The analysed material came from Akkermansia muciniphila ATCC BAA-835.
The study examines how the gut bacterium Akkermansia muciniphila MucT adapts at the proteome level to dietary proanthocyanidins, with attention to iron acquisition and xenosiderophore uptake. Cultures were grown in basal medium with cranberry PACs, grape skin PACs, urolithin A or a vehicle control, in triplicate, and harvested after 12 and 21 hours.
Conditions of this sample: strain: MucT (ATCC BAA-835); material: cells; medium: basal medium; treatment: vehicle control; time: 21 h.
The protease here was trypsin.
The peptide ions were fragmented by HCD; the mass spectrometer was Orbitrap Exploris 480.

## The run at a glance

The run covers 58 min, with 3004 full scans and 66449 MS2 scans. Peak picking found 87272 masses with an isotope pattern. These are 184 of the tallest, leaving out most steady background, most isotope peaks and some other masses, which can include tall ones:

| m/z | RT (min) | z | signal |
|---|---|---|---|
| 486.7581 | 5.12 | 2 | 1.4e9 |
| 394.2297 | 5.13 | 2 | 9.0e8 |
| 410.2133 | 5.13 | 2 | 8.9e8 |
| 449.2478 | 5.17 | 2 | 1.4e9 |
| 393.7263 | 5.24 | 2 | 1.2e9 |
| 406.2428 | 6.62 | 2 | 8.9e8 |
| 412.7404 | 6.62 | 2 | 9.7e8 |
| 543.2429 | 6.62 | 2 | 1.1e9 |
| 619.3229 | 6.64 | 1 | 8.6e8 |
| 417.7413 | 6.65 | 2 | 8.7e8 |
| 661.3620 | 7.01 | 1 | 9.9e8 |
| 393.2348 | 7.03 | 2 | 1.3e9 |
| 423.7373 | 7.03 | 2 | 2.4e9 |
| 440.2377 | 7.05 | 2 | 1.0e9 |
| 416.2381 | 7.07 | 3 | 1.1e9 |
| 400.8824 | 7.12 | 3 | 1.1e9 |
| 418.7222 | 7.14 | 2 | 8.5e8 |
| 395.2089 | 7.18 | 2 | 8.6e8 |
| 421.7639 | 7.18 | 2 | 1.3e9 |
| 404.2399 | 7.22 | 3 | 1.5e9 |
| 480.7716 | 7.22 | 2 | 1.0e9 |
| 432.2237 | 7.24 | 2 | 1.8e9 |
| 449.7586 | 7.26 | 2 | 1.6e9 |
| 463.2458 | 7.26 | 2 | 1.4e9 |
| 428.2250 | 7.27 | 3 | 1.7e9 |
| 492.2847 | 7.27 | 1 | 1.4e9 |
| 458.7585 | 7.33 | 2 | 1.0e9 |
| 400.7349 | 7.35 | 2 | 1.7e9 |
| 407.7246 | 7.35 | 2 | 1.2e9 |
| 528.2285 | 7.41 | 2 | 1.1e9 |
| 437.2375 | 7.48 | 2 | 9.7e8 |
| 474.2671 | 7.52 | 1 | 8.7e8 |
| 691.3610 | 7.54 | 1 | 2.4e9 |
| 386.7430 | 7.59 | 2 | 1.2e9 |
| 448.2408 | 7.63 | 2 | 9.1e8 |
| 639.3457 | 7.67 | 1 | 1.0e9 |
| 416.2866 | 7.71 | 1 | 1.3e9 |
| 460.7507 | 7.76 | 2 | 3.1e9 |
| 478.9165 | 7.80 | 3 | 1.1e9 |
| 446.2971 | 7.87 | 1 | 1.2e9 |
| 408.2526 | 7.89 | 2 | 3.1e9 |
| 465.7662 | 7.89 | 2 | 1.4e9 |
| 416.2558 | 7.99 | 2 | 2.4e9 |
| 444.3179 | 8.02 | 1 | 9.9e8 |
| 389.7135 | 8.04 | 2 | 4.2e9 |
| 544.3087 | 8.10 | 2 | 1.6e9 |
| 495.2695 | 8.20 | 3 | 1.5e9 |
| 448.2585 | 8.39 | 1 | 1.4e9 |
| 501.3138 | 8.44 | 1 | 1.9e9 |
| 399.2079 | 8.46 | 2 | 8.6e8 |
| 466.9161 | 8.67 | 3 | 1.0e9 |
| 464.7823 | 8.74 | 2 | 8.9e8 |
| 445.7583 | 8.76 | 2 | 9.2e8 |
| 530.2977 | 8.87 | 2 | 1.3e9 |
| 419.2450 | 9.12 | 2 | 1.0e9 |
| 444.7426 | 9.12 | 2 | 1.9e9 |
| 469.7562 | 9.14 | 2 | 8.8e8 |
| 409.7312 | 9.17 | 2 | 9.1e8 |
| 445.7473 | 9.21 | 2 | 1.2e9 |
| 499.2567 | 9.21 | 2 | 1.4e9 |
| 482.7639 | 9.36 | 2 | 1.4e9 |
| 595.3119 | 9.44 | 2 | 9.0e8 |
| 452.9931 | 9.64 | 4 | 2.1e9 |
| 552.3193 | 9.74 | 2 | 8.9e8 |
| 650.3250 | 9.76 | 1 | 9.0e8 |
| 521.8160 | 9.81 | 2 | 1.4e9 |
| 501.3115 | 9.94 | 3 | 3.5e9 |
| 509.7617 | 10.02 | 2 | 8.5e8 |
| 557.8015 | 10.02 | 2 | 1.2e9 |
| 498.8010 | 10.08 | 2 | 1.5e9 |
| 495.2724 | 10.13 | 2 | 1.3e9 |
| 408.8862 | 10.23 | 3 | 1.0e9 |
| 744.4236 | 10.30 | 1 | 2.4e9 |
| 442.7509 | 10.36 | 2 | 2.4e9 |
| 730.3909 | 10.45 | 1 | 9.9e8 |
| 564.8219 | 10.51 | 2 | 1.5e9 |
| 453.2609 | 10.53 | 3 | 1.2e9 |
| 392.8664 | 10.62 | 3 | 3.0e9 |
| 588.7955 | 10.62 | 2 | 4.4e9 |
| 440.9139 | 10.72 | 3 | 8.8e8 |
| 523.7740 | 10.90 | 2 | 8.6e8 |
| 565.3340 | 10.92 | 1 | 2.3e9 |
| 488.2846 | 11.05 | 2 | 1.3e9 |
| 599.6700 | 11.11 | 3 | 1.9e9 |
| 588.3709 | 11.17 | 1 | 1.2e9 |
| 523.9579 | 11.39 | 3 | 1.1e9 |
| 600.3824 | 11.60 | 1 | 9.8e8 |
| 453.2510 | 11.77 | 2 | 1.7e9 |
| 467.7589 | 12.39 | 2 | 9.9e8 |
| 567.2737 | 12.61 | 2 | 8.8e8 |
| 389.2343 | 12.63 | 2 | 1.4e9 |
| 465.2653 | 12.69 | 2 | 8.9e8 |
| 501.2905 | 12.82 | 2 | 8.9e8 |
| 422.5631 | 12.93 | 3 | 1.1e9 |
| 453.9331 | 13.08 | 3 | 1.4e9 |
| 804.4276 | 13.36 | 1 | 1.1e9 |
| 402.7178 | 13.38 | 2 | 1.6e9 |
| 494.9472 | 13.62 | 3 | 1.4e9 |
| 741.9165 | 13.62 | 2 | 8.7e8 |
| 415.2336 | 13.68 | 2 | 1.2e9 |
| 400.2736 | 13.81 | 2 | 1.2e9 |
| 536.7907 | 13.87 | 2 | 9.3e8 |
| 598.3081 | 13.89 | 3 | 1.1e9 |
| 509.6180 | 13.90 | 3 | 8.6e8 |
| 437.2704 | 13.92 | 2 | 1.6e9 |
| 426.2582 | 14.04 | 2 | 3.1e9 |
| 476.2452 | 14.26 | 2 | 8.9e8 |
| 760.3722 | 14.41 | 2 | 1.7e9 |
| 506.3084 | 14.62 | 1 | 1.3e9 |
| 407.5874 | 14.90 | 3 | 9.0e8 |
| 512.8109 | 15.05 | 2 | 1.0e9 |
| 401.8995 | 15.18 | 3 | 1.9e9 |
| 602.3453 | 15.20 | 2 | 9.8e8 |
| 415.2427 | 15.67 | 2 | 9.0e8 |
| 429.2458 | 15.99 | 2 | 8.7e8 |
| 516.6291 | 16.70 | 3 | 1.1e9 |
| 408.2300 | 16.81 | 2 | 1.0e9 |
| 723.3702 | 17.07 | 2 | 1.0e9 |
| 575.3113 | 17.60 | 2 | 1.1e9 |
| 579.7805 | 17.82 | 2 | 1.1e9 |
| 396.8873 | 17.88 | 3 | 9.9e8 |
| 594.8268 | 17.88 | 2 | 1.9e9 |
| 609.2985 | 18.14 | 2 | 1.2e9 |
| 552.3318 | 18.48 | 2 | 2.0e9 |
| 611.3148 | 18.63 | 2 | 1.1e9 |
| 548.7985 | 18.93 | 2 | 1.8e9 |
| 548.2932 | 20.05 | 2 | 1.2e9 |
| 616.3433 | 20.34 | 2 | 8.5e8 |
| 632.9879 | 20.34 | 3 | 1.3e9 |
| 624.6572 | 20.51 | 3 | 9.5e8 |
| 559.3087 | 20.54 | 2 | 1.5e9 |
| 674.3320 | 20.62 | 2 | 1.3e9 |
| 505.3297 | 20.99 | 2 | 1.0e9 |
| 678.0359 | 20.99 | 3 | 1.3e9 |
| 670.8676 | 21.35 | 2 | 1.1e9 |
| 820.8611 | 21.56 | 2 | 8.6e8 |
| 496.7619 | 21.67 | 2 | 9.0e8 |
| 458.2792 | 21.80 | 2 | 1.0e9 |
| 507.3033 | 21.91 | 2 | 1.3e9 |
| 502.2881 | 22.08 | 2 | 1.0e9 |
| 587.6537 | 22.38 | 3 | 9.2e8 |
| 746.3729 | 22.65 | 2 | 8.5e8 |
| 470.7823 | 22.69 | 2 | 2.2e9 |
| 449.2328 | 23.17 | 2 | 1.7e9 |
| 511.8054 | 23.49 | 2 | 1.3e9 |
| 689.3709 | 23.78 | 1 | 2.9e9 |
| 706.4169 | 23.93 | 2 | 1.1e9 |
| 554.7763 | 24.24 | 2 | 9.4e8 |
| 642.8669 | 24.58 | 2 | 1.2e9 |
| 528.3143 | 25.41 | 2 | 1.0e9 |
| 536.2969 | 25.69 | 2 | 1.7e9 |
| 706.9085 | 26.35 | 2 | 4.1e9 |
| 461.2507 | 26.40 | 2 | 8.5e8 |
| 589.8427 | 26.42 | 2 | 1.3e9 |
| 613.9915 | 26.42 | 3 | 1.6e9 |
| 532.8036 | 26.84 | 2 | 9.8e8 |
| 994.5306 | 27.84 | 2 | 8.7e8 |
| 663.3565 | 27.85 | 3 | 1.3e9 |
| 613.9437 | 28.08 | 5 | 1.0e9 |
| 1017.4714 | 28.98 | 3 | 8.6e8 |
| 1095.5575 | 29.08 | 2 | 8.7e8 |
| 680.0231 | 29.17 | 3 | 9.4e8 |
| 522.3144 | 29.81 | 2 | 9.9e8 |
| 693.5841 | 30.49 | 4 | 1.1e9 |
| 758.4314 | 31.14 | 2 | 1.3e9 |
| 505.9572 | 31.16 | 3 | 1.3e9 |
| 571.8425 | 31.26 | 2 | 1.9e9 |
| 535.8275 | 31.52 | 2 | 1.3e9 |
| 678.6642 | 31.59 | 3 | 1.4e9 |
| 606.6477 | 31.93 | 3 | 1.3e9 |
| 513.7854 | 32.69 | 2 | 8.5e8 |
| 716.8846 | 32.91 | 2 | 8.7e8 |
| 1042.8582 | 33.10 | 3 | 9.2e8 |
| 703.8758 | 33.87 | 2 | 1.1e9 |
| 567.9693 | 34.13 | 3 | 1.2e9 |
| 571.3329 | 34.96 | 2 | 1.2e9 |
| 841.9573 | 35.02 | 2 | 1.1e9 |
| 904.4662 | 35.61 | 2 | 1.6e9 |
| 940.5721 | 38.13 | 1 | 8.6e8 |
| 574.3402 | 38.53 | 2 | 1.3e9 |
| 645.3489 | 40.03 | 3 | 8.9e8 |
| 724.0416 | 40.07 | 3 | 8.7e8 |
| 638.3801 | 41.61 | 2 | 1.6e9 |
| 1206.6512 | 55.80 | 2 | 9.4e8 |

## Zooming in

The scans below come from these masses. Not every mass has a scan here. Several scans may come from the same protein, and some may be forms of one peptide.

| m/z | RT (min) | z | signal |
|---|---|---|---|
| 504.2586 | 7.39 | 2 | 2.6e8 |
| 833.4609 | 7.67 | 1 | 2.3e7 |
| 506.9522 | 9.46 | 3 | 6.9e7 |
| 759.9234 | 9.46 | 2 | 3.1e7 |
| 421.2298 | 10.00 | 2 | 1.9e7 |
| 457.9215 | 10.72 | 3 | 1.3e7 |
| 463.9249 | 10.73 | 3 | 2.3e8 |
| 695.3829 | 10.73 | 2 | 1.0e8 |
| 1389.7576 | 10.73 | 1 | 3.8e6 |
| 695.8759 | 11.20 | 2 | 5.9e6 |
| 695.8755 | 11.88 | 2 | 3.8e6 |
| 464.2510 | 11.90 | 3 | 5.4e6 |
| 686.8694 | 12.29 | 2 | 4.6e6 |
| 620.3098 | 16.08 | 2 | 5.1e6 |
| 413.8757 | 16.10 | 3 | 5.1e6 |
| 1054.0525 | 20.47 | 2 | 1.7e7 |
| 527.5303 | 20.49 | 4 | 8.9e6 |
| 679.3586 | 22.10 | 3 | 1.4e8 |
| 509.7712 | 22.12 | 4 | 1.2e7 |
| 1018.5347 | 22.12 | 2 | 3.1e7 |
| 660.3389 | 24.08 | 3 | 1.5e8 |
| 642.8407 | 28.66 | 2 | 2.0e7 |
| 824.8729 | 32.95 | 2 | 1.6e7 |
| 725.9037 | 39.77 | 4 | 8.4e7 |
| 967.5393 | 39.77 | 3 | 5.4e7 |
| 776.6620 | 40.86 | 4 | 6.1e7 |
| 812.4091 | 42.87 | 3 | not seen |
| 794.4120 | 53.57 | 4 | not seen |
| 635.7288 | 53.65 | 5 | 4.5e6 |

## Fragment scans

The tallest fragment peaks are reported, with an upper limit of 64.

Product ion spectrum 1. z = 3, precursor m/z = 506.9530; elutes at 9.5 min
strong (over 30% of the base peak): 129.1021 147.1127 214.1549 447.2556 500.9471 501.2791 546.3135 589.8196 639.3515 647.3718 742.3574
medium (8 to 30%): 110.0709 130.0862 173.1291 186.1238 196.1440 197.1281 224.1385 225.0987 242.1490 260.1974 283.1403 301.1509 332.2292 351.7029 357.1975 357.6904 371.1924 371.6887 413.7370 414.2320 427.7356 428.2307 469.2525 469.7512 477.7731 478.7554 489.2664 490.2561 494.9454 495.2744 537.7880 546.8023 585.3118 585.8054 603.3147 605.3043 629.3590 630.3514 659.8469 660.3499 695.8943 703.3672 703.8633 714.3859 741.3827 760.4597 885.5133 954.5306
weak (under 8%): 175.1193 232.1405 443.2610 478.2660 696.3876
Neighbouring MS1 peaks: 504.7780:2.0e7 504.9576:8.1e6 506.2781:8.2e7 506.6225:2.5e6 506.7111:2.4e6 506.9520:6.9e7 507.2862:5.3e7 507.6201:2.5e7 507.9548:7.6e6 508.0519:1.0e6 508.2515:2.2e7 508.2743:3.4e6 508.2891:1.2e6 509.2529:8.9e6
Peptide call: QLVSHGHITVN(deam)GKK
Assignment confidence: high, 99%
Fragment annotation:
147.11 y1+
332.23 y3+
447.26 y4+
647.37 y6+
760.46 y7+
954.53 y9+
477.77 y9++
589.82 y11++
639.35 y12++
695.89 y13++
242.15 b2+
129.10 y1-H2O+
130.09 y1-NH3+
629.36 y6-H2O+
630.35 y6-NH3+
537.79 y10-NH3++
224.14 b2-H2O+
605.30 b6-NH3+
741.38 b7-H2O+
742.36 b7-NH3+
371.19 b7-H2O++
371.69 b7-NH3++
427.74 b8-H2O++
428.23 b8-NH3++
478.76 b9-NH3++
585.31 b11-H2O++
214.15 a2+
500.95 prec-H2O+++
501.28 prec-NH3+++
186.12 int(GK)
225.10 int(SH)
301.15 int(N(deam)GK)
110.07 Imm-H

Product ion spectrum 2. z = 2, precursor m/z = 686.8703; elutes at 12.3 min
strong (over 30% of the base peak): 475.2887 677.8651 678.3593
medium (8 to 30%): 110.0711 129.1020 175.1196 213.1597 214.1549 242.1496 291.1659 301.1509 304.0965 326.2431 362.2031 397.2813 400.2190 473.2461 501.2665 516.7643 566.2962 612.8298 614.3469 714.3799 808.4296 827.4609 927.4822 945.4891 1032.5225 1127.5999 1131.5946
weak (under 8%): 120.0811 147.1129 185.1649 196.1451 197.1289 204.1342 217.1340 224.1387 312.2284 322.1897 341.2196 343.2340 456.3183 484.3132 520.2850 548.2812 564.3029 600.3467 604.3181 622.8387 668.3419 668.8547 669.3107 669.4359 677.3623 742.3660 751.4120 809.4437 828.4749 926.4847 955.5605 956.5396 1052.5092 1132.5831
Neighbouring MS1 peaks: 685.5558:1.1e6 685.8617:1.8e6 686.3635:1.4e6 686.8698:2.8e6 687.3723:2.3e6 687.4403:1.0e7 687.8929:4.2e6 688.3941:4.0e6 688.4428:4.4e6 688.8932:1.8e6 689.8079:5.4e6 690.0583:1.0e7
Compared with scan 1, the neutral mass is about 146.11 Da lighter. Recurring here: that scan's b2+ and y1+. Shifted by that mass, divided by the ion's charge: scan 1's y4+ to 301.15 (y3+ here), y6+ to 501.27 (y5+ here), y7+ to 614.35 (y6+ here), y9+ to 808.43 (y8+ here), y11++ to 516.76 (y10++ here).
Peptide call: QLVSHGHITVN(-nh3)GK
Assignment confidence: medium, 75%
Close rivals: none of these (very low, 25%)
Fragment annotation:
147.11 y1+
204.13 y2+
301.15 y3+
400.22 y4+
501.27 y5+
614.35 y6+
751.41 y7+
808.43 y8+
945.49 y9+
473.25 y9++
1032.52 y10+
516.76 y10++
1131.59 y11+
566.30 y11++
622.84 y12++
242.15 b2+
341.22 b3+
129.10 y1-H2O+
927.48 y9-H2O+
224.14 b2-H2O+
548.28 b5-NH3+
604.32 b6-H2O+
742.37 b7-NH3+
214.15 a2+
677.87 prec-H2O++
678.36 prec-NH3++
185.16 int(LV-CO)
213.16 int(LV)
110.07 Imm-H

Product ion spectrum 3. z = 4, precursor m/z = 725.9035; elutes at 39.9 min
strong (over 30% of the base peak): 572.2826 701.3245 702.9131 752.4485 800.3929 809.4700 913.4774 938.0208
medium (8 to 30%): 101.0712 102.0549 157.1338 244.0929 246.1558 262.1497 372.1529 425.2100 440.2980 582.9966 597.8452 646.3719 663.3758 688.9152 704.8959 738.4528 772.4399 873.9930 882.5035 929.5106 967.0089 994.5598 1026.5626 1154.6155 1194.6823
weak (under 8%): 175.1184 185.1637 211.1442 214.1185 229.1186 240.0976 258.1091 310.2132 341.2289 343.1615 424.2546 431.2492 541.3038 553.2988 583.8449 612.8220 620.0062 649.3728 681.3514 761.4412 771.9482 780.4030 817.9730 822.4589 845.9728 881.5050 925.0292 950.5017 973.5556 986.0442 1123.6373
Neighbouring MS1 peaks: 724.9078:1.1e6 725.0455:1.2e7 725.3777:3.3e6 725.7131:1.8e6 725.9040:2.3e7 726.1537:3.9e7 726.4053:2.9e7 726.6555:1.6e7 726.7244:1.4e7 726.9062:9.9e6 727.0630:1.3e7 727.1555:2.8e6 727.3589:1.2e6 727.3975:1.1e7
Peptide call: IARVPSKEEIAPIVNEQLIVEFYSR
Assignment confidence: high, 99%
Fragment annotation:
175.12 y1+
262.15 y2+
425.21 y3+
572.28 y4+
701.32 y5+
800.39 y6+
913.48 y7+
1026.56 y8+
1154.62 y9+
341.23 b3+
440.30 b4+
1123.64 b10+
1194.68 b11+
597.85 b11++
646.37 b12++
431.25 b12+++
702.91 b13++
752.45 b14++
809.47 b15++
873.99 b16++
583.00 b16+++
938.02 b17++
994.56 b18++
663.38 b18+++
929.51 b17-NH3++
986.04 b18-NH3++
157.13 a2+
211.14 int(PI)
214.12 int(VN)
229.12 int(VE)
240.10 int(EQ-H2O)
244.09 int(NE)
258.11 int(EQ)
310.21 int(PIV)
343.16 int(VNE)
372.15 int(NEQ)
424.25 int(PIVN)
553.30 int(PIVNE)
681.35 int(PIVNEQ)
101.07 Imm-Q
102.05 Imm-E

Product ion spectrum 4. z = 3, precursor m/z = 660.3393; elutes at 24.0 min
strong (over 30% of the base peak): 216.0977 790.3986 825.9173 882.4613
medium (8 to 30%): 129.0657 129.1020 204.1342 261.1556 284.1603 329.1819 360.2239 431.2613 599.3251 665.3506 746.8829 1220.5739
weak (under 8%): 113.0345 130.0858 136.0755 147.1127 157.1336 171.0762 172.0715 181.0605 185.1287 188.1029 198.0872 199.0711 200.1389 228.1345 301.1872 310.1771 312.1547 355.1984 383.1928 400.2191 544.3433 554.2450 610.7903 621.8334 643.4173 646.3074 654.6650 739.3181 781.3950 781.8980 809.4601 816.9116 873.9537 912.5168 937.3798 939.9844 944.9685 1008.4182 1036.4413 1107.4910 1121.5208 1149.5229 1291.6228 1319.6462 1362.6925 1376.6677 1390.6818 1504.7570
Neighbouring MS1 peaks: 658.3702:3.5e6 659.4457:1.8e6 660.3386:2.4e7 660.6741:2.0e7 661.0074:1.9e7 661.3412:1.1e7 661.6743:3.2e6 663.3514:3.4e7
Peptide call: TNIASYSC(pam)RPGDVIAVGGK
Assignment confidence: medium, 75%
Close rivals: none of these (very low, 25%)
Fragment annotation:
147.11 y1+
204.13 y2+
261.16 y3+
360.22 y4+
431.26 y5+
544.34 y6+
643.42 y7+
912.52 y10+
621.83 y12++
665.35 y13++
746.88 y14++
790.40 y15++
825.92 y16++
882.46 y17++
216.10 b2+
329.18 b3+
400.22 b4+
129.10 y1-H2O+
130.09 y1-NH3+
781.40 y15-H2O++
816.91 y16-H2O++
873.95 y17-NH3++
198.09 b2-H2O+
199.07 b2-NH3+
312.15 b3-NH3+
383.19 b4-NH3+
188.10 a2+
301.19 a3+
654.67 prec-NH3+++
157.13 int(IA-CO)
185.13 int(IA)
200.14 int(NI-CO)
228.13 int(NI)
136.08 Imm-Y
781.90 y15-H2O++ M+1

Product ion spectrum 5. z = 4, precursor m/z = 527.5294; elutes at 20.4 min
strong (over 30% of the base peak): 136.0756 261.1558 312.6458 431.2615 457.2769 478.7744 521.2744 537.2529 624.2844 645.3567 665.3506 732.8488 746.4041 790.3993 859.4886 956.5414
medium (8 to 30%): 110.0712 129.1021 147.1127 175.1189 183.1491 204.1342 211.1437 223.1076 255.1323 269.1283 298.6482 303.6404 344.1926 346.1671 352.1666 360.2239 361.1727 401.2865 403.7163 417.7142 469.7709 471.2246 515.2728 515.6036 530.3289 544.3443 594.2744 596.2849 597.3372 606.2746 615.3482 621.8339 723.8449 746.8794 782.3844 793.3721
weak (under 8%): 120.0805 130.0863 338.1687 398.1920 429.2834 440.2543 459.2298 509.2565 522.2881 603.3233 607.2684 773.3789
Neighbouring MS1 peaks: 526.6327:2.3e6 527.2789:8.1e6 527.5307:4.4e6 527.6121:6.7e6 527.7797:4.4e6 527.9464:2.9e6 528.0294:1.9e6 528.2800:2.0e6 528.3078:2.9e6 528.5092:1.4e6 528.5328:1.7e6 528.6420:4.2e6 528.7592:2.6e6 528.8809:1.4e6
Peptide call: KTNIASYSC(pam)RPGDVIAVGGK
Assignment confidence: medium, 70%
Close rivals: none of these (very low, 30%)
Fragment annotation:
147.11 y1+
204.13 y2+
261.16 y3+
360.22 y4+
431.26 y5+
544.34 y6+
621.83 y12++
665.35 y13++
746.88 y14++
790.40 y15++
344.19 b3+
457.28 b4+
615.35 b6+
732.85 b13++
782.38 b14++
129.10 y1-H2O+
130.09 y1-NH3+
440.25 b4-NH3+
597.34 b6-H2O+
723.84 b13-H2O++
773.38 b14-H2O++
429.28 a4+
136.08 Imm-Y

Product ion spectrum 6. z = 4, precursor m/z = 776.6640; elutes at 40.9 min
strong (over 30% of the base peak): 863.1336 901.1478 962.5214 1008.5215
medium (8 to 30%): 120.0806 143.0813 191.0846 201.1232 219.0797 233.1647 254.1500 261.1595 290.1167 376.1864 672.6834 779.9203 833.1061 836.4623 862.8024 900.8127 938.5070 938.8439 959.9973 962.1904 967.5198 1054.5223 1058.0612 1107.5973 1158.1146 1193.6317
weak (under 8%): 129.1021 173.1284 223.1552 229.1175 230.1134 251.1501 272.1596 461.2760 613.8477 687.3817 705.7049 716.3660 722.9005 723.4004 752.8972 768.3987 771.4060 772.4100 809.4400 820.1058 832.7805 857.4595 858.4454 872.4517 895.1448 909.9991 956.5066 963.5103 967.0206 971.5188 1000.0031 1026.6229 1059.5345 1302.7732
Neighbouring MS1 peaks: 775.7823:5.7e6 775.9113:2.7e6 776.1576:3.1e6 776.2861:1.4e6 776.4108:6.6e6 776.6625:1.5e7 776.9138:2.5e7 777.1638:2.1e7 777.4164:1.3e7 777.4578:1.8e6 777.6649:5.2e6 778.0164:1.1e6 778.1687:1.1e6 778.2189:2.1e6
Peptide call: FLDLTQATVVPDWLECDRDKLTGKIAR
Assignment confidence: fairly high, 90%
Fragment annotation:
752.90 y13++
809.44 y14++
960.00 y16++
1008.52 y17++
672.68 y17+++
1058.06 y18++
705.70 y18+++
1107.60 y19++
1158.11 y20++
772.41 y20+++
1193.63 y21++
872.45 y23+++
261.16 b2+
376.19 b3+
1000.00 y17-NH3++
771.41 b7-H2O+
971.52 b9-H2O+
233.16 a2+
254.15 int(ATV-H2O)
272.16 int(ATV)
120.08 Imm-F

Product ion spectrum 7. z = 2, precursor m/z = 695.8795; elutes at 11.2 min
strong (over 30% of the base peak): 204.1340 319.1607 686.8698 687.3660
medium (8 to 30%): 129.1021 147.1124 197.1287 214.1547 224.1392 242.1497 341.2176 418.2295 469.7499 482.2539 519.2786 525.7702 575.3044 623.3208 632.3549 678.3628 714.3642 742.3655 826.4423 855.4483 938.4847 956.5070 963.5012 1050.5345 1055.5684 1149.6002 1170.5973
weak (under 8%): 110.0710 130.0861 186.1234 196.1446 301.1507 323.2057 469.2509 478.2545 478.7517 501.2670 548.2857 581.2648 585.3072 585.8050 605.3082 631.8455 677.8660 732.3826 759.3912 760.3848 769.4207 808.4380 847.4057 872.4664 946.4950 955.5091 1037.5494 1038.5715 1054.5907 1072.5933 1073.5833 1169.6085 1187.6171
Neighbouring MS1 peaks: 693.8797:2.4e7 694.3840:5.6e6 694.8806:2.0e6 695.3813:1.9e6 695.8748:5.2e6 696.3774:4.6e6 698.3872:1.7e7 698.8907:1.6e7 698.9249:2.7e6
Compared with scan 1, this peptide measures about 128.09 Da lighter. Recurring here: scan 1's b2+ and y1+. Shifted by that mass: that scan's y3+ to 204.13 (y2+ here), y4+ to 319.16 (y3+ here), y6+ to 519.28 (y5+ here), y7+ to 632.35 (y6+ here), y9+ to 826.44 (y8+ here).
Peptide call: QLVSHGHITVN(deam)GK
Assignment confidence: high, 99%
Fragment annotation:
147.11 y1+
204.13 y2+
319.16 y3+
418.23 y4+
519.28 y5+
632.35 y6+
769.42 y7+
826.44 y8+
963.50 y9+
482.25 y9++
1050.53 y10+
525.77 y10++
1149.60 y11+
575.30 y11++
631.85 y12++
242.15 b2+
341.22 b3+
759.39 b7+
872.47 b8+
1072.59 b10+
1187.62 b11+
129.10 y1-H2O+
130.09 y1-NH3+
186.12 y2-H2O+
301.15 y3-H2O+
501.27 y5-H2O+
808.44 y8-H2O+
224.14 b2-H2O+
323.21 b3-H2O+
548.29 b5-NH3+
605.31 b6-NH3+
742.37 b7-NH3+
855.45 b8-NH3+
955.51 b9-H2O+
478.25 b9-H2O++
478.75 b9-NH3++
1055.57 b10-NH3+
1169.61 b11-H2O+
1170.60 b11-NH3+
585.31 b11-H2O++
214.15 a2+
686.87 prec-H2O++
687.37 prec-NH3++
110.07 Imm-H
585.81 b11-H2O++ M+1

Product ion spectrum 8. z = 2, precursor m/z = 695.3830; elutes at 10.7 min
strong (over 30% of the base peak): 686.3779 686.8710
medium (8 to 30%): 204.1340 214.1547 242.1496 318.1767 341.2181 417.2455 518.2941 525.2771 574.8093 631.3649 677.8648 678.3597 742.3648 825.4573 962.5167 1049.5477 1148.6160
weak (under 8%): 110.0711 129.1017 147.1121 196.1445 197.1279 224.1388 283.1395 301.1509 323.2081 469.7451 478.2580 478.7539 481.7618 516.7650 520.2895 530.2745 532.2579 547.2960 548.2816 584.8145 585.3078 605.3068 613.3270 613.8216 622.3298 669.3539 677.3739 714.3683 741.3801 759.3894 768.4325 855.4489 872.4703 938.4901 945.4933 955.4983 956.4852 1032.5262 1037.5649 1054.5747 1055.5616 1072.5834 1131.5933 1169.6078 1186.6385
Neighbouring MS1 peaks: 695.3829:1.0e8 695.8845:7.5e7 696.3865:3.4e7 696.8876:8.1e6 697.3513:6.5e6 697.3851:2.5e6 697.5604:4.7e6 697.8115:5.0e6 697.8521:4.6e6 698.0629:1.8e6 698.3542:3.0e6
Relative to scan 7, this peptide measures about 0.99 Da lighter. Recurring here: that scan's b2+, b3+, b7+, b8+, b10+, y1+ and y2+. Moved by the same mass: that scan's b11+ to 1186.64, y3+ to 318.18, y4+ to 417.25, y5+ to 518.29, y7+ to 768.43.
Peptide call: QLVSHGHITVNGK
Assignment confidence: high, 99%
Fragment annotation:
147.11 y1+
204.13 y2+
318.18 y3+
417.25 y4+
518.29 y5+
768.43 y7+
825.46 y8+
962.52 y9+
481.76 y9++
1049.55 y10+
525.28 y10++
1148.62 y11+
574.81 y11++
242.15 b2+
341.22 b3+
622.33 b6+
759.39 b7+
872.47 b8+
1072.58 b10+
1186.64 b11+
129.10 y1-H2O+
301.15 y3-NH3+
945.49 y9-NH3+
1032.53 y10-NH3+
516.77 y10-NH3++
1131.59 y11-NH3+
224.14 b2-H2O+
323.21 b3-H2O+
547.30 b5-H2O+
548.28 b5-NH3+
605.31 b6-NH3+
741.38 b7-H2O+
742.36 b7-NH3+
855.45 b8-NH3+
956.49 b9-NH3+
478.26 b9-H2O++
478.75 b9-NH3++
1054.57 b10-H2O+
1055.56 b10-NH3+
1169.61 b11-NH3+
584.81 b11-H2O++
585.31 b11-NH3++
613.33 b12-H2O++
613.82 b12-NH3++
214.15 a2+
686.38 prec-H2O++
686.87 prec-NH3++
110.07 Imm-H

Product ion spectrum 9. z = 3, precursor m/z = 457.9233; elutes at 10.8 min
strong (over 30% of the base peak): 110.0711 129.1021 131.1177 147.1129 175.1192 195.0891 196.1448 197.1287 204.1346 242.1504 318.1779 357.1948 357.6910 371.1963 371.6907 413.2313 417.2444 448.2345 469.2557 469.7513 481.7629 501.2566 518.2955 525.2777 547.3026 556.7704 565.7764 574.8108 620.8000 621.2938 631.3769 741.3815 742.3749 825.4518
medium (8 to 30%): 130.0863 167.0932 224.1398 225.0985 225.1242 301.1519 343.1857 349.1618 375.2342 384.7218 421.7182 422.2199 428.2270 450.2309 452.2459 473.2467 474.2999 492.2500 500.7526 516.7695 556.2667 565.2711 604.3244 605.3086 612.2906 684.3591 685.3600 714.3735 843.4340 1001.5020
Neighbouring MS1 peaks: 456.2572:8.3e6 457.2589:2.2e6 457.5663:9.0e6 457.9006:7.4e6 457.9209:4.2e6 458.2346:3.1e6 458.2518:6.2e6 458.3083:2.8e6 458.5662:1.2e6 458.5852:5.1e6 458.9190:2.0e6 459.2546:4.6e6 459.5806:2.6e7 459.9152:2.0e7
Relative to scan 8, this peptide measures about 18.00 Da lighter. Recurring here: that scan's b2+, y1+, y2+, y3+, y4+, y5+, y8+ and y9++. Moved by the same mass: that scan's b6+ to 604.32, b7+ to 741.38.
Peptide call: QLVS(-h2o)HGHITVNGK
Assignment confidence: medium, 75%
Close rivals: none of these (very low, 25%)
Fragment annotation:
147.11 y1+
204.13 y2+
318.18 y3+
417.24 y4+
518.30 y5+
631.38 y6+
384.72 y7++
825.45 y8+
413.23 y8++
481.76 y9++
242.15 b2+
547.30 b5+
604.32 b6+
741.38 b7+
371.20 b7++
129.10 y1-H2O+
130.09 y1-NH3+
301.15 y3-NH3+
473.25 y9-NH3++
224.14 b2-H2O+
225.12 b2-NH3+
469.26 b9-H2O++
469.75 b9-NH3++
452.25 prec-NH3+++
110.07 Imm-H

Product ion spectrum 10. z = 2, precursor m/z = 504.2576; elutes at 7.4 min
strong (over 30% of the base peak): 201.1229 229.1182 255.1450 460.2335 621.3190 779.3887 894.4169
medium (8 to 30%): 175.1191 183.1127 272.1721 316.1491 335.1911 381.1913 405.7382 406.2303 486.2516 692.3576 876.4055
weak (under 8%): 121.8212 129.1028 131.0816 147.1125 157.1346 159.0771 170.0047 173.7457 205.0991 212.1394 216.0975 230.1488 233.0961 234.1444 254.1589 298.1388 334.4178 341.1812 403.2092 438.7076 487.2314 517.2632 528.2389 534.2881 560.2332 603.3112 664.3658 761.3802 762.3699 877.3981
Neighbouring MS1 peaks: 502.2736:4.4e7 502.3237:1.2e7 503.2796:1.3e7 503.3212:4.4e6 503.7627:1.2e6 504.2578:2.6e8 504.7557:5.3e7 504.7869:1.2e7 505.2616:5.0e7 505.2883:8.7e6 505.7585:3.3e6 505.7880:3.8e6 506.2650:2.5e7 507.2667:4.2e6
Peptide call: IDSASQATSK
Assignment confidence: fairly high, 90%
Fragment annotation:
147.11 y1+
234.14 y2+
335.19 y3+
406.23 y4+
534.29 y5+
621.32 y6+
692.36 y7+
779.39 y8+
894.42 y9+
229.12 b2+
316.15 b3+
129.10 y1-H2O+
517.26 y5-NH3+
603.31 y6-H2O+
761.38 y8-H2O+
381.19 y8-H2O++
876.41 y9-H2O+
438.71 y9-H2O++
298.14 b3-H2O+
201.12 a2+
131.08 int(SA-CO)
159.08 int(SA)
216.10 int(SQ)

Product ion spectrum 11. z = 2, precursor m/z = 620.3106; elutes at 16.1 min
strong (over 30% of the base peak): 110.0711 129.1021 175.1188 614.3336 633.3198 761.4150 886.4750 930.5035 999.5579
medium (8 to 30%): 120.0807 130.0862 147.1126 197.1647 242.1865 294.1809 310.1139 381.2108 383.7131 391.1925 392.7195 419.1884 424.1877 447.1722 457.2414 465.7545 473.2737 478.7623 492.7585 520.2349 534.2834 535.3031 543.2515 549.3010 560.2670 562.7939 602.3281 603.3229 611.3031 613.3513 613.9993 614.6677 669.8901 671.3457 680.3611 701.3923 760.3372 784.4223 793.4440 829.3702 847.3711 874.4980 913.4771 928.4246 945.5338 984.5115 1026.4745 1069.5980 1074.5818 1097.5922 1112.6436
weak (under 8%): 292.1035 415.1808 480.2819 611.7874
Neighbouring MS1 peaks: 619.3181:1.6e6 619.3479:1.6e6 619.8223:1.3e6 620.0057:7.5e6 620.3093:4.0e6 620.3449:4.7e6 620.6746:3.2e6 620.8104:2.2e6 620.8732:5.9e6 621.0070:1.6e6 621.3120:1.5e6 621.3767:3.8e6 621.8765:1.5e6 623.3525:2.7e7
Peptide call: DGHHIAESVFK
Assignment confidence: high, 99%
Fragment annotation:
147.11 y1+
294.18 y2+
480.28 y4+
680.36 y6+
793.44 y7+
930.50 y8+
465.75 y8++
534.28 y9++
562.79 y10++
310.11 b3+
447.17 b4+
760.34 b7+
847.37 b8+
424.19 b8++
129.10 y1-H2O+
130.09 y1-NH3+
913.48 y8-NH3+
457.24 y8-NH3++
292.10 b3-H2O+
415.18 b8-H2O++
928.42 b9-H2O+
611.30 prec-H2O++
110.07 Imm-H
120.08 Imm-F
Further peaks fit a co-eluting peptide: REQEKIEALKLESER (3+), giving y1+ 175.12, y3+ 391.19, y4+ 520.23, b4+ 543.25, y5+ 633.32, b5+ 671.35, y6+ 761.42, y7+ 874.50, y8+ 945.53, b8+ 984.51, y9+ 1074.58, b9+ 1097.59

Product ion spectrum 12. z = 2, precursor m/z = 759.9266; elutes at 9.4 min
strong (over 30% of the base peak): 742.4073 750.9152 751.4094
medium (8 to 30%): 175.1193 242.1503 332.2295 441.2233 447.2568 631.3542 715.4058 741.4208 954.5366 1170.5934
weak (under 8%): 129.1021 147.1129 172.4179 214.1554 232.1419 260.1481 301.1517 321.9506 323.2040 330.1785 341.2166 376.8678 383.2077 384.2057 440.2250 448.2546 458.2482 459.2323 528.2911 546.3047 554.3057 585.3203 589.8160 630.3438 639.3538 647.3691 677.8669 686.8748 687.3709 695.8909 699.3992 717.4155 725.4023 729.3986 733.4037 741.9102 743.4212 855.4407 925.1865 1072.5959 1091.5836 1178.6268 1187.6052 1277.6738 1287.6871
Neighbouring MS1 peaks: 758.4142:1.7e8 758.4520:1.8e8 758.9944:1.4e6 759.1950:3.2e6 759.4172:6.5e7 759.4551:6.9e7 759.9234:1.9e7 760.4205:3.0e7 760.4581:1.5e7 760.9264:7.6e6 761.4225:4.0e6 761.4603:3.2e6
The same neutral mass as scan 1, at another charge and at about the same time. Shared peaks include that scan's y1+, y3+, y4+, y6+, y9+, y11++, y12++ and y13++.
Peptide call: QLVSHGHITVN(deam)GKK
Assignment confidence: high, 99%
Fragment annotation:
147.11 y1+
332.23 y3+
447.26 y4+
647.37 y6+
954.54 y9+
1091.58 y10+
546.30 y10++
1178.63 y11+
589.82 y11++
1277.67 y12+
639.35 y12++
695.89 y13++
242.15 b2+
341.22 b3+
1072.60 b10+
1187.61 b11+
686.87 b13++
129.10 y1-H2O+
630.34 y6-NH3+
743.42 y7-NH3+
687.37 y13-NH3++
323.20 b3-H2O+
855.44 b8-NH3+
528.29 b10-NH3++
1170.59 b11-NH3+
677.87 b13-H2O++
214.16 a2+
750.92 prec-H2O++
751.41 prec-NH3++
301.15 int(N(deam)GK)

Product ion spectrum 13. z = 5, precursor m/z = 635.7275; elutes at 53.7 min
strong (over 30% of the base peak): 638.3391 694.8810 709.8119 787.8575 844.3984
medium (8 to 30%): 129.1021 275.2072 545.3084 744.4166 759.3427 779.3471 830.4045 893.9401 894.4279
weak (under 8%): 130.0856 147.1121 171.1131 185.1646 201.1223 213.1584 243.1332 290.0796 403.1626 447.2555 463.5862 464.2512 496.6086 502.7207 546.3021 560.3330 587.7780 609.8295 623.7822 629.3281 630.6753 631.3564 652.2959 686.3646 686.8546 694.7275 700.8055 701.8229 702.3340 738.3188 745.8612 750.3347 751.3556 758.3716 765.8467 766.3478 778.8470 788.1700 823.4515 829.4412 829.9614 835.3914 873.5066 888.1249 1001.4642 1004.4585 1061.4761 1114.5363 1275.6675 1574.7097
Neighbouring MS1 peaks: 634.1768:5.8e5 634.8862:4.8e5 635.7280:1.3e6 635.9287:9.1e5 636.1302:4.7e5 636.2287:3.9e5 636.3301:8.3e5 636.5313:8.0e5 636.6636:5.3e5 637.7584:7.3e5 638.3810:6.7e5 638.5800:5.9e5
Peptide call: GDLEVDAHHTVEDVGIVLGECIKNALGDKK
Assignment confidence: high, 99%
Fragment annotation:
147.11 y1+
275.21 y2+
447.26 y4+
560.33 y5+
873.51 y8+
545.31 y10++
609.83 y11++
1275.67 y12+
638.34 y12++
694.88 y13++
463.59 y13+++
744.42 y14++
496.61 y14+++
587.78 b11++
652.30 b12++
709.81 b13++
759.34 b14++
1574.71 b15+
787.86 b15++
844.40 b16++
893.94 b17++
129.10 y1-H2O+
130.09 y1-NH3+
629.33 y12-H2O++
686.36 y13-NH3++
700.81 b13-H2O++
750.33 b14-H2O++
778.85 b15-H2O++
835.39 b16-H2O++
171.11 int(GI)
185.16 int(IV-CO)
201.12 int(TV)
213.16 int(IV)
243.13 int(LE)
290.08 int(GEC)
403.16 int(LGEC)
779.35 b15-H2O++ M+1

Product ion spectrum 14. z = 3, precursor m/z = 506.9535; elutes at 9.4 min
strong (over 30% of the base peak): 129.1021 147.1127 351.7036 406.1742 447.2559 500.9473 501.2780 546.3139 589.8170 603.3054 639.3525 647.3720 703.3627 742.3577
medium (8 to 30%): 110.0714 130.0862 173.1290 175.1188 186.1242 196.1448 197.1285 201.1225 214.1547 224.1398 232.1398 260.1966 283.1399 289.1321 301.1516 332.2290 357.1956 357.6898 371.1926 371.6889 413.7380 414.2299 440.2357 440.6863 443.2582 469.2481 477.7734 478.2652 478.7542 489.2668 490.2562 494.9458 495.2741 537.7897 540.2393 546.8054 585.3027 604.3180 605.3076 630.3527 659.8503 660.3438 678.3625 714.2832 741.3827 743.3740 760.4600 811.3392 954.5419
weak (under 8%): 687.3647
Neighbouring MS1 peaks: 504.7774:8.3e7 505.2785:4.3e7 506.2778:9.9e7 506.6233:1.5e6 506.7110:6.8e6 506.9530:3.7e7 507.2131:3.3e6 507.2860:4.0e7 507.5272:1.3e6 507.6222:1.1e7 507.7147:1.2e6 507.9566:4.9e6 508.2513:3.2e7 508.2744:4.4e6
The same neutral mass as scan 12, at another charge and at about the same time. Shared peaks include scan 12's y1+, y3+, y4+, y6+, y9+, y11++ and y12++.
Peptide call: QLVSHGHITVN(deam)GKK
Assignment confidence: high, 99%
Fragment annotation:
147.11 y1+
332.23 y3+
447.26 y4+
647.37 y6+
760.46 y7+
954.54 y9+
477.77 y9++
589.82 y11++
639.35 y12++
129.10 y1-H2O+
130.09 y1-NH3+
537.79 y10-NH3++
224.14 b2-H2O+
604.32 b6-H2O+
605.31 b6-NH3+
741.38 b7-H2O+
742.36 b7-NH3+
371.19 b7-H2O++
371.69 b7-NH3++
478.75 b9-NH3++
585.30 b11-H2O++
678.36 b13-NH3++
214.15 a2+
500.95 prec-H2O+++
501.28 prec-NH3+++
173.13 int(TV-CO)
186.12 int(GK)
201.12 int(TV)
301.15 int(N(deam)GK)
110.07 Imm-H

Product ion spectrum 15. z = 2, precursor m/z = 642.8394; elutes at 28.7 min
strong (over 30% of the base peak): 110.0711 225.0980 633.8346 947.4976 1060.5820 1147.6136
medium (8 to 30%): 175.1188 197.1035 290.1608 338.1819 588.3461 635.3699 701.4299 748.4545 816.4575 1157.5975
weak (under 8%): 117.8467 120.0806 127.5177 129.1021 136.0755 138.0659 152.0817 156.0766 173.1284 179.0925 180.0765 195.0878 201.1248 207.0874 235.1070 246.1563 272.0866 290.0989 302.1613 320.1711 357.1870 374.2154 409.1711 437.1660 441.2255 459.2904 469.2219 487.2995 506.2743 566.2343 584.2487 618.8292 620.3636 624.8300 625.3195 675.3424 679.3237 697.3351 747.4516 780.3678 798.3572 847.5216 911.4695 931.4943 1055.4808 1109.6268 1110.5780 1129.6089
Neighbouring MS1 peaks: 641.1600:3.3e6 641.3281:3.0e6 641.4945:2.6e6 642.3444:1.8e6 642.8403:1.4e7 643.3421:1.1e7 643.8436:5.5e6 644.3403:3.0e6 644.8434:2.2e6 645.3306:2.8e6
Peptide call: HSLMDLTLQAR
Assignment confidence: high, 99%
Fragment annotation:
175.12 y1+
246.16 y2+
374.22 y3+
487.30 y4+
588.35 y5+
701.43 y6+
816.46 y7+
947.50 y8+
1060.58 y9+
1147.61 y10+
225.10 b2+
338.18 b3+
469.22 b4+
584.25 b5+
697.34 b6+
911.47 b8+
357.19 y3-NH3+
1129.61 y10-H2O+
207.09 b2-H2O+
320.17 b3-H2O+
566.23 b5-H2O+
679.32 b6-H2O+
780.37 b7-H2O+
197.10 a2+
441.23 a4+
633.83 prec-H2O++
173.13 int(SL-CO)
201.12 int(SL)
110.07 Imm-H

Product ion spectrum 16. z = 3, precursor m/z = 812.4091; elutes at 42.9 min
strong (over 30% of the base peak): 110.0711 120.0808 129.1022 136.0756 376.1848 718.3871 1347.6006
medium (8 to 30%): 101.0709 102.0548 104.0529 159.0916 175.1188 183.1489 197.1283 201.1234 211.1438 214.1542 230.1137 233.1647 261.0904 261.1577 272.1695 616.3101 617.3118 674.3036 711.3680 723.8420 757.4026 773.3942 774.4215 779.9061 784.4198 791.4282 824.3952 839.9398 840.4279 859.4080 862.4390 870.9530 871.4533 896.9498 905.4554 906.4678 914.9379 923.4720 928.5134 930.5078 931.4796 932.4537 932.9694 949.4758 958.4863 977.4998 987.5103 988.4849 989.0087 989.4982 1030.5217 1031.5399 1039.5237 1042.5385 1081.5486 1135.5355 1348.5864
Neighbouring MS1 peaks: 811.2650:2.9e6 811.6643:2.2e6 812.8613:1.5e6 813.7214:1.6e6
Peptide call: FLDLTQATVVPDWLEC(pam)DRDK
Assignment confidence: very low, 35%
Close rivals: none of these (medium, 65%)
Fragment annotation:
1135.54 y8+
1347.60 y10+
674.30 y10++
723.84 y11++
859.41 y14++
1030.52 y17++
261.16 b2+
376.18 b3+
718.39 b6+
129.10 y1-H2O+
914.94 y15-NH3++
233.16 a2+
101.07 Imm-Q
102.05 Imm-E
120.08 Imm-F
159.09 Imm-W

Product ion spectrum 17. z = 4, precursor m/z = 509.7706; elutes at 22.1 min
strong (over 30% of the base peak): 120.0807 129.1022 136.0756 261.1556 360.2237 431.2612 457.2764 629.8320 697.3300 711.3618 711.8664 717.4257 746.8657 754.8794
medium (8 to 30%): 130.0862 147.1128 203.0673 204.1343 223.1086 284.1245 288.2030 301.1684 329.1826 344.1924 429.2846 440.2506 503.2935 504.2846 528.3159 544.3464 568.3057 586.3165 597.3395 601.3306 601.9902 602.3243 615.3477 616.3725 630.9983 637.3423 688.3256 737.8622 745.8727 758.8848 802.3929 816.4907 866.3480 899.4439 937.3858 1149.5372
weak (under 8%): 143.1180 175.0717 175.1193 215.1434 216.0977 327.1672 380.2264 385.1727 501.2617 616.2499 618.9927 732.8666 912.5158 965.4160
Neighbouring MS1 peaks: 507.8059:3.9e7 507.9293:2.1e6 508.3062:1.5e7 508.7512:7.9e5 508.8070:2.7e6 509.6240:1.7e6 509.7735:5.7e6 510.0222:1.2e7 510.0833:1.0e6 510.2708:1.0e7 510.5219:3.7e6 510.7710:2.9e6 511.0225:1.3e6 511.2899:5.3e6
Peptide call: KTNIASYSCRPGDVIAVGGK
Assignment confidence: high, 99%
Fragment annotation:
147.11 y1+
204.13 y2+
261.16 y3+
360.22 y4+
431.26 y5+
544.35 y6+
912.52 y10+
586.32 y12++
629.83 y13++
711.36 y14++
754.88 y15++
344.19 b3+
457.28 b4+
528.32 b5+
615.35 b6+
697.33 b13++
746.87 b14++
129.10 y1-H2O+
130.09 y1-NH3+
745.87 y15-H2O++
327.17 b3-NH3+
440.25 b4-NH3+
597.34 b6-H2O+
688.33 b13-H2O++
737.86 b14-H2O++
429.28 a4+
216.10 int(TN)
329.18 int(TNI)
136.08 Imm-Y
711.87 y14++ M+1

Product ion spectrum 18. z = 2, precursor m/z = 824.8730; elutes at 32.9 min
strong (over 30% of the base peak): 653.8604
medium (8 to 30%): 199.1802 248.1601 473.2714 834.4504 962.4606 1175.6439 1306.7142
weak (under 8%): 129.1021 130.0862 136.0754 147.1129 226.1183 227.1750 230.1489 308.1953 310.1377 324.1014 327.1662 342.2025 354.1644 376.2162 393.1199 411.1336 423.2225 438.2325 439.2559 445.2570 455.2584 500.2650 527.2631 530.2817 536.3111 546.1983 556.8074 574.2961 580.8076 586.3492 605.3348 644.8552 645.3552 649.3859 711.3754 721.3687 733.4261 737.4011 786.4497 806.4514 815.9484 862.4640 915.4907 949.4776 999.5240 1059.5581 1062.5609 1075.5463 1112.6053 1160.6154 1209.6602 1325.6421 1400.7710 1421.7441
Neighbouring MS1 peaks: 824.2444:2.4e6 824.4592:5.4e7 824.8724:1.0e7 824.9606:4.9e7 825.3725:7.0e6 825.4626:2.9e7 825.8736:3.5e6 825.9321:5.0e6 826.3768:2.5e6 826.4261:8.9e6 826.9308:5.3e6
Peptide call: YGCSYLPMDETLTR
Assignment confidence: fairly high, 90%
Fragment annotation:
962.46 y8+
1075.55 y9+
1325.64 y11+
324.10 b3+
411.13 b4+
473.27 y4-NH3+
393.12 b4-H2O+
136.08 Imm-Y
Further peaks fit a co-eluting peptide: LLDPPLHEFLPQTK (2+), giving y1+ 147.11, b2+ 227.18, y2+ 248.16, b3+ 342.20, y3+ 376.22, b4+ 439.26, b5+ 536.31, y6+ 733.43, b7+ 786.45, y7+ 862.46, b8+ 915.49, y8+ 999.52, b9+ 1062.56, y9+ 1112.61, b10+ 1175.64, y10+ 1209.66, y11+ 1306.71, y12+ 1421.74

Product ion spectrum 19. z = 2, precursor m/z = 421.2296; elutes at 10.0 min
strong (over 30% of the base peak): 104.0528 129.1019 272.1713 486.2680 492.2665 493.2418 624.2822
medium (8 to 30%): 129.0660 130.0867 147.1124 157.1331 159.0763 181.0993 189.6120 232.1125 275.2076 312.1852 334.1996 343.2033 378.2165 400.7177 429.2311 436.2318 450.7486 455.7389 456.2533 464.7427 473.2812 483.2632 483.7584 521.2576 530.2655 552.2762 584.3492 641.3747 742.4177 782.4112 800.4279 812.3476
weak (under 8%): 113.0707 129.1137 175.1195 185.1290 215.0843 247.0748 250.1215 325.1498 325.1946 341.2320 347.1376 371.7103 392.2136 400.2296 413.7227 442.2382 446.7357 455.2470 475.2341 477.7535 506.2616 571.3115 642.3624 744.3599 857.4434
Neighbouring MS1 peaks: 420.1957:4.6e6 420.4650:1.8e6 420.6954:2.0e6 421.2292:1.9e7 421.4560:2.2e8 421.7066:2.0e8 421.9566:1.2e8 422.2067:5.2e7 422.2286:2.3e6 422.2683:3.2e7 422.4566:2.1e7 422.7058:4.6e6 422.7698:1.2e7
Peptide call: QAAAIDPR
Assignment confidence: fairly high, 90%
Fragment annotation:
175.12 y1+
272.17 y2+
571.31 y5+
642.36 y6+
483.26 y4-NH3+
325.15 b4-NH3+
552.28 b6-H2O+
129.11 Imm-R
Further peaks fit a co-eluting peptide: ALRDKTDAGMMDCKK (4+), giving y1+ 147.11, b2+ 185.13, y2+ 275.21, b3+ 341.23, y3+ 378.22, b4+ 456.25, y4+ 493.24, b5+ 584.35, y5+ 624.28, b7+ 800.43, y7+ 812.35

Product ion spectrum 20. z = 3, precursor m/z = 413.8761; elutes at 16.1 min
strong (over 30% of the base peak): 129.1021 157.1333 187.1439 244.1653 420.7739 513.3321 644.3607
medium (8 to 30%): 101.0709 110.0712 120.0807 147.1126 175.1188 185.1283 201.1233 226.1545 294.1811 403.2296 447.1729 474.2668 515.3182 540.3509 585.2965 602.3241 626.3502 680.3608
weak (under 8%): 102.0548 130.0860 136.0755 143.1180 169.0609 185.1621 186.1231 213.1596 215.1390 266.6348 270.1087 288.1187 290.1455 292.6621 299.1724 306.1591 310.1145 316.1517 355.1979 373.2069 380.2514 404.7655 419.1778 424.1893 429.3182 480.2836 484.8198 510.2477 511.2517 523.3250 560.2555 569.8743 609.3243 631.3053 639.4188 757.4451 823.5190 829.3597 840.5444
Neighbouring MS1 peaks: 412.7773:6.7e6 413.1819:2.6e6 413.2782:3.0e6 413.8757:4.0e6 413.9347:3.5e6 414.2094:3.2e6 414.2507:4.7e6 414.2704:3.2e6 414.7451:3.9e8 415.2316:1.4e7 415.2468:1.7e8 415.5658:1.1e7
The same neutral mass as scan 11, in a different charge state and at about the same time. The peaks in common include scan 11's b3+, b4+, b8++, y1+, y2+, y4+ and y6+.
Peptide call: DGHHIAESVFK
Assignment confidence: fairly high, 90%
Fragment annotation:
147.11 y1+
294.18 y2+
480.28 y4+
609.32 y5+
680.36 y6+
310.11 b3+
447.17 b4+
560.26 b5+
316.15 b6++
424.19 b8++
129.10 y1-H2O+
130.09 y1-NH3+
829.36 b8-H2O+
419.18 a4+
102.05 Imm-E
110.07 Imm-H
120.08 Imm-F

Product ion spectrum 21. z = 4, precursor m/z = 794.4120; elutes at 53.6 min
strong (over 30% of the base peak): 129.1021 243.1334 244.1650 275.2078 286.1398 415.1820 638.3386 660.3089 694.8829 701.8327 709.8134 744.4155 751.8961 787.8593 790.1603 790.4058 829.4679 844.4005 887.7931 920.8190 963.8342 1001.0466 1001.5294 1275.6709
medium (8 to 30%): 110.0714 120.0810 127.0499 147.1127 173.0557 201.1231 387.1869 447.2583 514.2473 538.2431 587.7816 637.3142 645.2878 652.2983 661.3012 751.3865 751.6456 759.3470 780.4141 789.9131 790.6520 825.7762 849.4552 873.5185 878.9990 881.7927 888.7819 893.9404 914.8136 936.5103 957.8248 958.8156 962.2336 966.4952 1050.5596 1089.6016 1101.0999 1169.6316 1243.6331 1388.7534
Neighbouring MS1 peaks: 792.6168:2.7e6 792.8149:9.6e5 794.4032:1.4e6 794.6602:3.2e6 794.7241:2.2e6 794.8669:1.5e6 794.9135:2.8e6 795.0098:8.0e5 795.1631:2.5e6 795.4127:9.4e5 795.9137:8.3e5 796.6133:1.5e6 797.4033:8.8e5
Same neutral mass as scan 13, in a different charge state and at about the same time. Recurring here: that scan's y1+, y2+, y4+, y8+, y12+, y12++, y13++ and y14++.
Peptide call: GDLEVDAHHTVEDVGIVLGECIKNALGDKK
Assignment confidence: high, 99%
Fragment annotation:
147.11 y1+
275.21 y2+
447.26 y4+
873.52 y8+
1089.60 y10+
1275.67 y12+
638.34 y12++
1388.75 y13+
694.88 y13++
744.42 y14++
829.47 y16++
879.00 y17++
936.51 y18++
1001.05 y19++
1050.56 y20++
1101.10 y21++
1169.63 y22++
825.78 y23+++
849.46 y24+++
887.79 y25+++
920.82 y26+++
963.83 y27+++
1001.53 y28+++
173.06 b2+
286.14 b3+
415.18 b4+
514.25 b5+
538.24 b10++
587.78 b11++
652.30 b12++
709.81 b13++
759.35 b14++
787.86 b15++
844.40 b16++
893.94 b17++
129.10 y1-H2O+
387.19 a4+
789.91 prec-H2O++++
790.16 prec-NH3++++
201.12 int(TV)
243.13 int(LE)
110.07 Imm-H
790.41 prec-NH3++++ M+1
790.65 prec-NH3++++ M+2

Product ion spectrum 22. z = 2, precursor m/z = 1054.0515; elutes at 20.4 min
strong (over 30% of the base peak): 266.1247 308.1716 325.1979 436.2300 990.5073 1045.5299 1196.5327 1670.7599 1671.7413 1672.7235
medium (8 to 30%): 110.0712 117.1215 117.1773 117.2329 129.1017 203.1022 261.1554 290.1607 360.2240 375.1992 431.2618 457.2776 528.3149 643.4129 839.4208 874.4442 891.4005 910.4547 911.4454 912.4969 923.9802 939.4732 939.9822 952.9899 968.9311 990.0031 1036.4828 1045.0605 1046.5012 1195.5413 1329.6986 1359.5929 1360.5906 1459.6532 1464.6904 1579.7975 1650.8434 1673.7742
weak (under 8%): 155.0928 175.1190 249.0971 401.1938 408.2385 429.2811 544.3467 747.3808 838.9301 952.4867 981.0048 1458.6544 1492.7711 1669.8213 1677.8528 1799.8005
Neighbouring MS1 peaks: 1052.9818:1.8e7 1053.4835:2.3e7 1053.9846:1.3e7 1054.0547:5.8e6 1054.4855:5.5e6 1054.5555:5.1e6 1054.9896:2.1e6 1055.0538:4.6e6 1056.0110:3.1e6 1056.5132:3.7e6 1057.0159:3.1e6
Against scan 17, this peptide measures about 71.04 Da heavier. Recurring here: that scan's b4+, b5+, y3+, y4+, y5+ and y6+.
Peptide call: KTNIASYSC(pam)RPGDVIAVGGK
Assignment confidence: medium, 70%
Close rivals: none of these (very low, 30%)
Fragment annotation:
261.16 y3+
360.22 y4+
431.26 y5+
544.35 y6+
643.41 y7+
1329.70 y13+
1492.77 y14+
1579.80 y15+
1650.84 y16+
939.47 y18++
990.00 y19++
457.28 b4+
528.31 b5+
1464.69 b13+
838.93 b15++
874.44 b16++
923.98 b17++
952.49 b18++
981.00 b19++
129.10 y1-H2O+
429.28 a4+
1045.06 prec-H2O++
1045.53 prec-NH3++
939.98 y18++ M+1
952.99 b18++ M+1
990.51 y19++ M+1

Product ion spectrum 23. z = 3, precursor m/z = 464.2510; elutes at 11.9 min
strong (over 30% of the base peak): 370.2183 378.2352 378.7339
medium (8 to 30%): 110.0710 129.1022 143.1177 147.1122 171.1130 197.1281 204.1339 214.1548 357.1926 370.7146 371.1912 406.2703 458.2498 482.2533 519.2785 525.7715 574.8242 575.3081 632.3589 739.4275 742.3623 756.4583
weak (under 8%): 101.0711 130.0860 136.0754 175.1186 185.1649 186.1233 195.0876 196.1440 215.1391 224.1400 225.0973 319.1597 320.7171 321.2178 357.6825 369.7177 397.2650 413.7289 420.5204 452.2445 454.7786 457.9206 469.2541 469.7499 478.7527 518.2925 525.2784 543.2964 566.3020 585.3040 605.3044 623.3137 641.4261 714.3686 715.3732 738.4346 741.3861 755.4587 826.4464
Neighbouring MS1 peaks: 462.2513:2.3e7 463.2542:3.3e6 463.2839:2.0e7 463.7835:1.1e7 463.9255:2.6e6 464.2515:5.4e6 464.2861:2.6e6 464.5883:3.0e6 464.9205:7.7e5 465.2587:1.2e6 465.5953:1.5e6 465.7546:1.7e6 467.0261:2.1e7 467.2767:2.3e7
The same neutral mass as scan 7, at another charge. Recurring here: that scan's y2+, y3+, y5+, y6+, y8+, y9++, y10++ and y11++.
Peptide call: QLVSHGHITVN(deam)GK
Assignment confidence: high, 99%
Fragment annotation:
147.11 y1+
204.13 y2+
319.16 y3+
519.28 y5+
632.36 y6+
826.45 y8+
413.73 y8++
482.25 y9++
525.77 y10++
575.31 y11++
129.10 y1-H2O+
130.09 y1-NH3+
186.12 y2-H2O+
566.30 y11-H2O++
224.14 b2-H2O+
605.30 b6-NH3+
741.39 b7-H2O+
742.36 b7-NH3+
371.19 b7-H2O++
478.75 b9-NH3++
585.30 b11-H2O++
101.07 a1+
214.15 a2+
458.25 prec-H2O+++
110.07 Imm-H

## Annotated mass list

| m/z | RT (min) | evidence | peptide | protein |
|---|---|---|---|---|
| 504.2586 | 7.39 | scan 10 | IDSASQATSK | Entericidin EcnAB (B2UPD9) |
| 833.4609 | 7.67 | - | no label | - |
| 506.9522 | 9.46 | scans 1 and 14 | QLVSHGHITVN(deam)GKK | rpsD |
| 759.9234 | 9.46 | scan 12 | QLVSHGHITVN(deam)GKK | rpsD |
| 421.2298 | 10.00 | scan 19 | QAAAIDPR | hisB |
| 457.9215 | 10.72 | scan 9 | QLVS(-h2o)HGHITVNGK (uncertain) | rpsD, if the peptide is right |
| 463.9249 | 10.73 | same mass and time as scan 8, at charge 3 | QLVSHGHITVNGK | rpsD |
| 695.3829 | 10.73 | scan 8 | QLVSHGHITVNGK | rpsD |
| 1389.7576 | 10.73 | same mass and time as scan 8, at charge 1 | QLVSHGHITVNGK | rpsD |
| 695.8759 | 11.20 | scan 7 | QLVSHGHITVN(deam)GK | rpsD |
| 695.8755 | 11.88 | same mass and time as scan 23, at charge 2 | QLVSHGHITVN(deam)GK | rpsD |
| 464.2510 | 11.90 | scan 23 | QLVSHGHITVN(deam)GK | rpsD |
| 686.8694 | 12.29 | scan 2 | QLVSHGHITVN(-nh3)GK (uncertain) | rpsD, if the peptide is right |
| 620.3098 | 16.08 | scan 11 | DGHHIAESVFK | hisB |
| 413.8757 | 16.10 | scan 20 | DGHHIAESVFK | hisB |
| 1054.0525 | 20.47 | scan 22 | KTNIASYSC(pam)RPGDVIAVGGK (uncertain) | rpsD, if the peptide is right |
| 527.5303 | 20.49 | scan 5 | KTNIASYSC(pam)RPGDVIAVGGK (uncertain) | rpsD, if the peptide is right |
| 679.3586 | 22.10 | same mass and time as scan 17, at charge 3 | KTNIASYSCRPGDVIAVGGK | rpsD |
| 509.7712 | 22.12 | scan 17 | KTNIASYSCRPGDVIAVGGK | rpsD |
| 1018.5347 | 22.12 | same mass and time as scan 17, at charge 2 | KTNIASYSCRPGDVIAVGGK | rpsD |
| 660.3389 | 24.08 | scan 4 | TNIASYSC(pam)RPGDVIAVGGK (uncertain) | rpsD, if the peptide is right |
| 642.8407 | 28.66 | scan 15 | HSLMDLTLQAR | hisB |
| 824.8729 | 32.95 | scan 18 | YGCSYLPMDETLTR | hisB |
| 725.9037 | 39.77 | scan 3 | IARVPSKEEIAPIVNEQLIVEFYSR | rpsD |
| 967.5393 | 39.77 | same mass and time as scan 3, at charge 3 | IARVPSKEEIAPIVNEQLIVEFYSR | rpsD |
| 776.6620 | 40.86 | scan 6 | FLDLTQATVVPDWLECDRDKLTGKIAR | rpsD |
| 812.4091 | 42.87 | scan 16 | FLDLTQATVVPDWLEC(pam)DRDK (only a guess) | rpsD, if the peptide is right |
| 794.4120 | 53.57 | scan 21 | GDLEVDAHHTVEDVGIVLGECIKNALGDKK | hisB |
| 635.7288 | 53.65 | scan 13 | GDLEVDAHHTVEDVGIVLGECIKNALGDKK | hisB |

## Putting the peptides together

- Scans 1, 3, 6, 7, 8, 12, 14, 17 and 23: 5 peptides of Small ribosomal subunit protein uS4 (rpsD, B2UNG3). These scans cover residues 113-145 and 155-203 of its 203 residues. Scans 2, 4, 5, 9, 16 and 22 may belong here too.
- Scans 11, 13, 15, 18, 19, 20 and 21: 5 peptides of Imidazoleglycerol-phosphate dehydratase (hisB, B2UL23). These scans cover residues 46-86, 91-104, 159-169 and 177-184 of its 196 residues.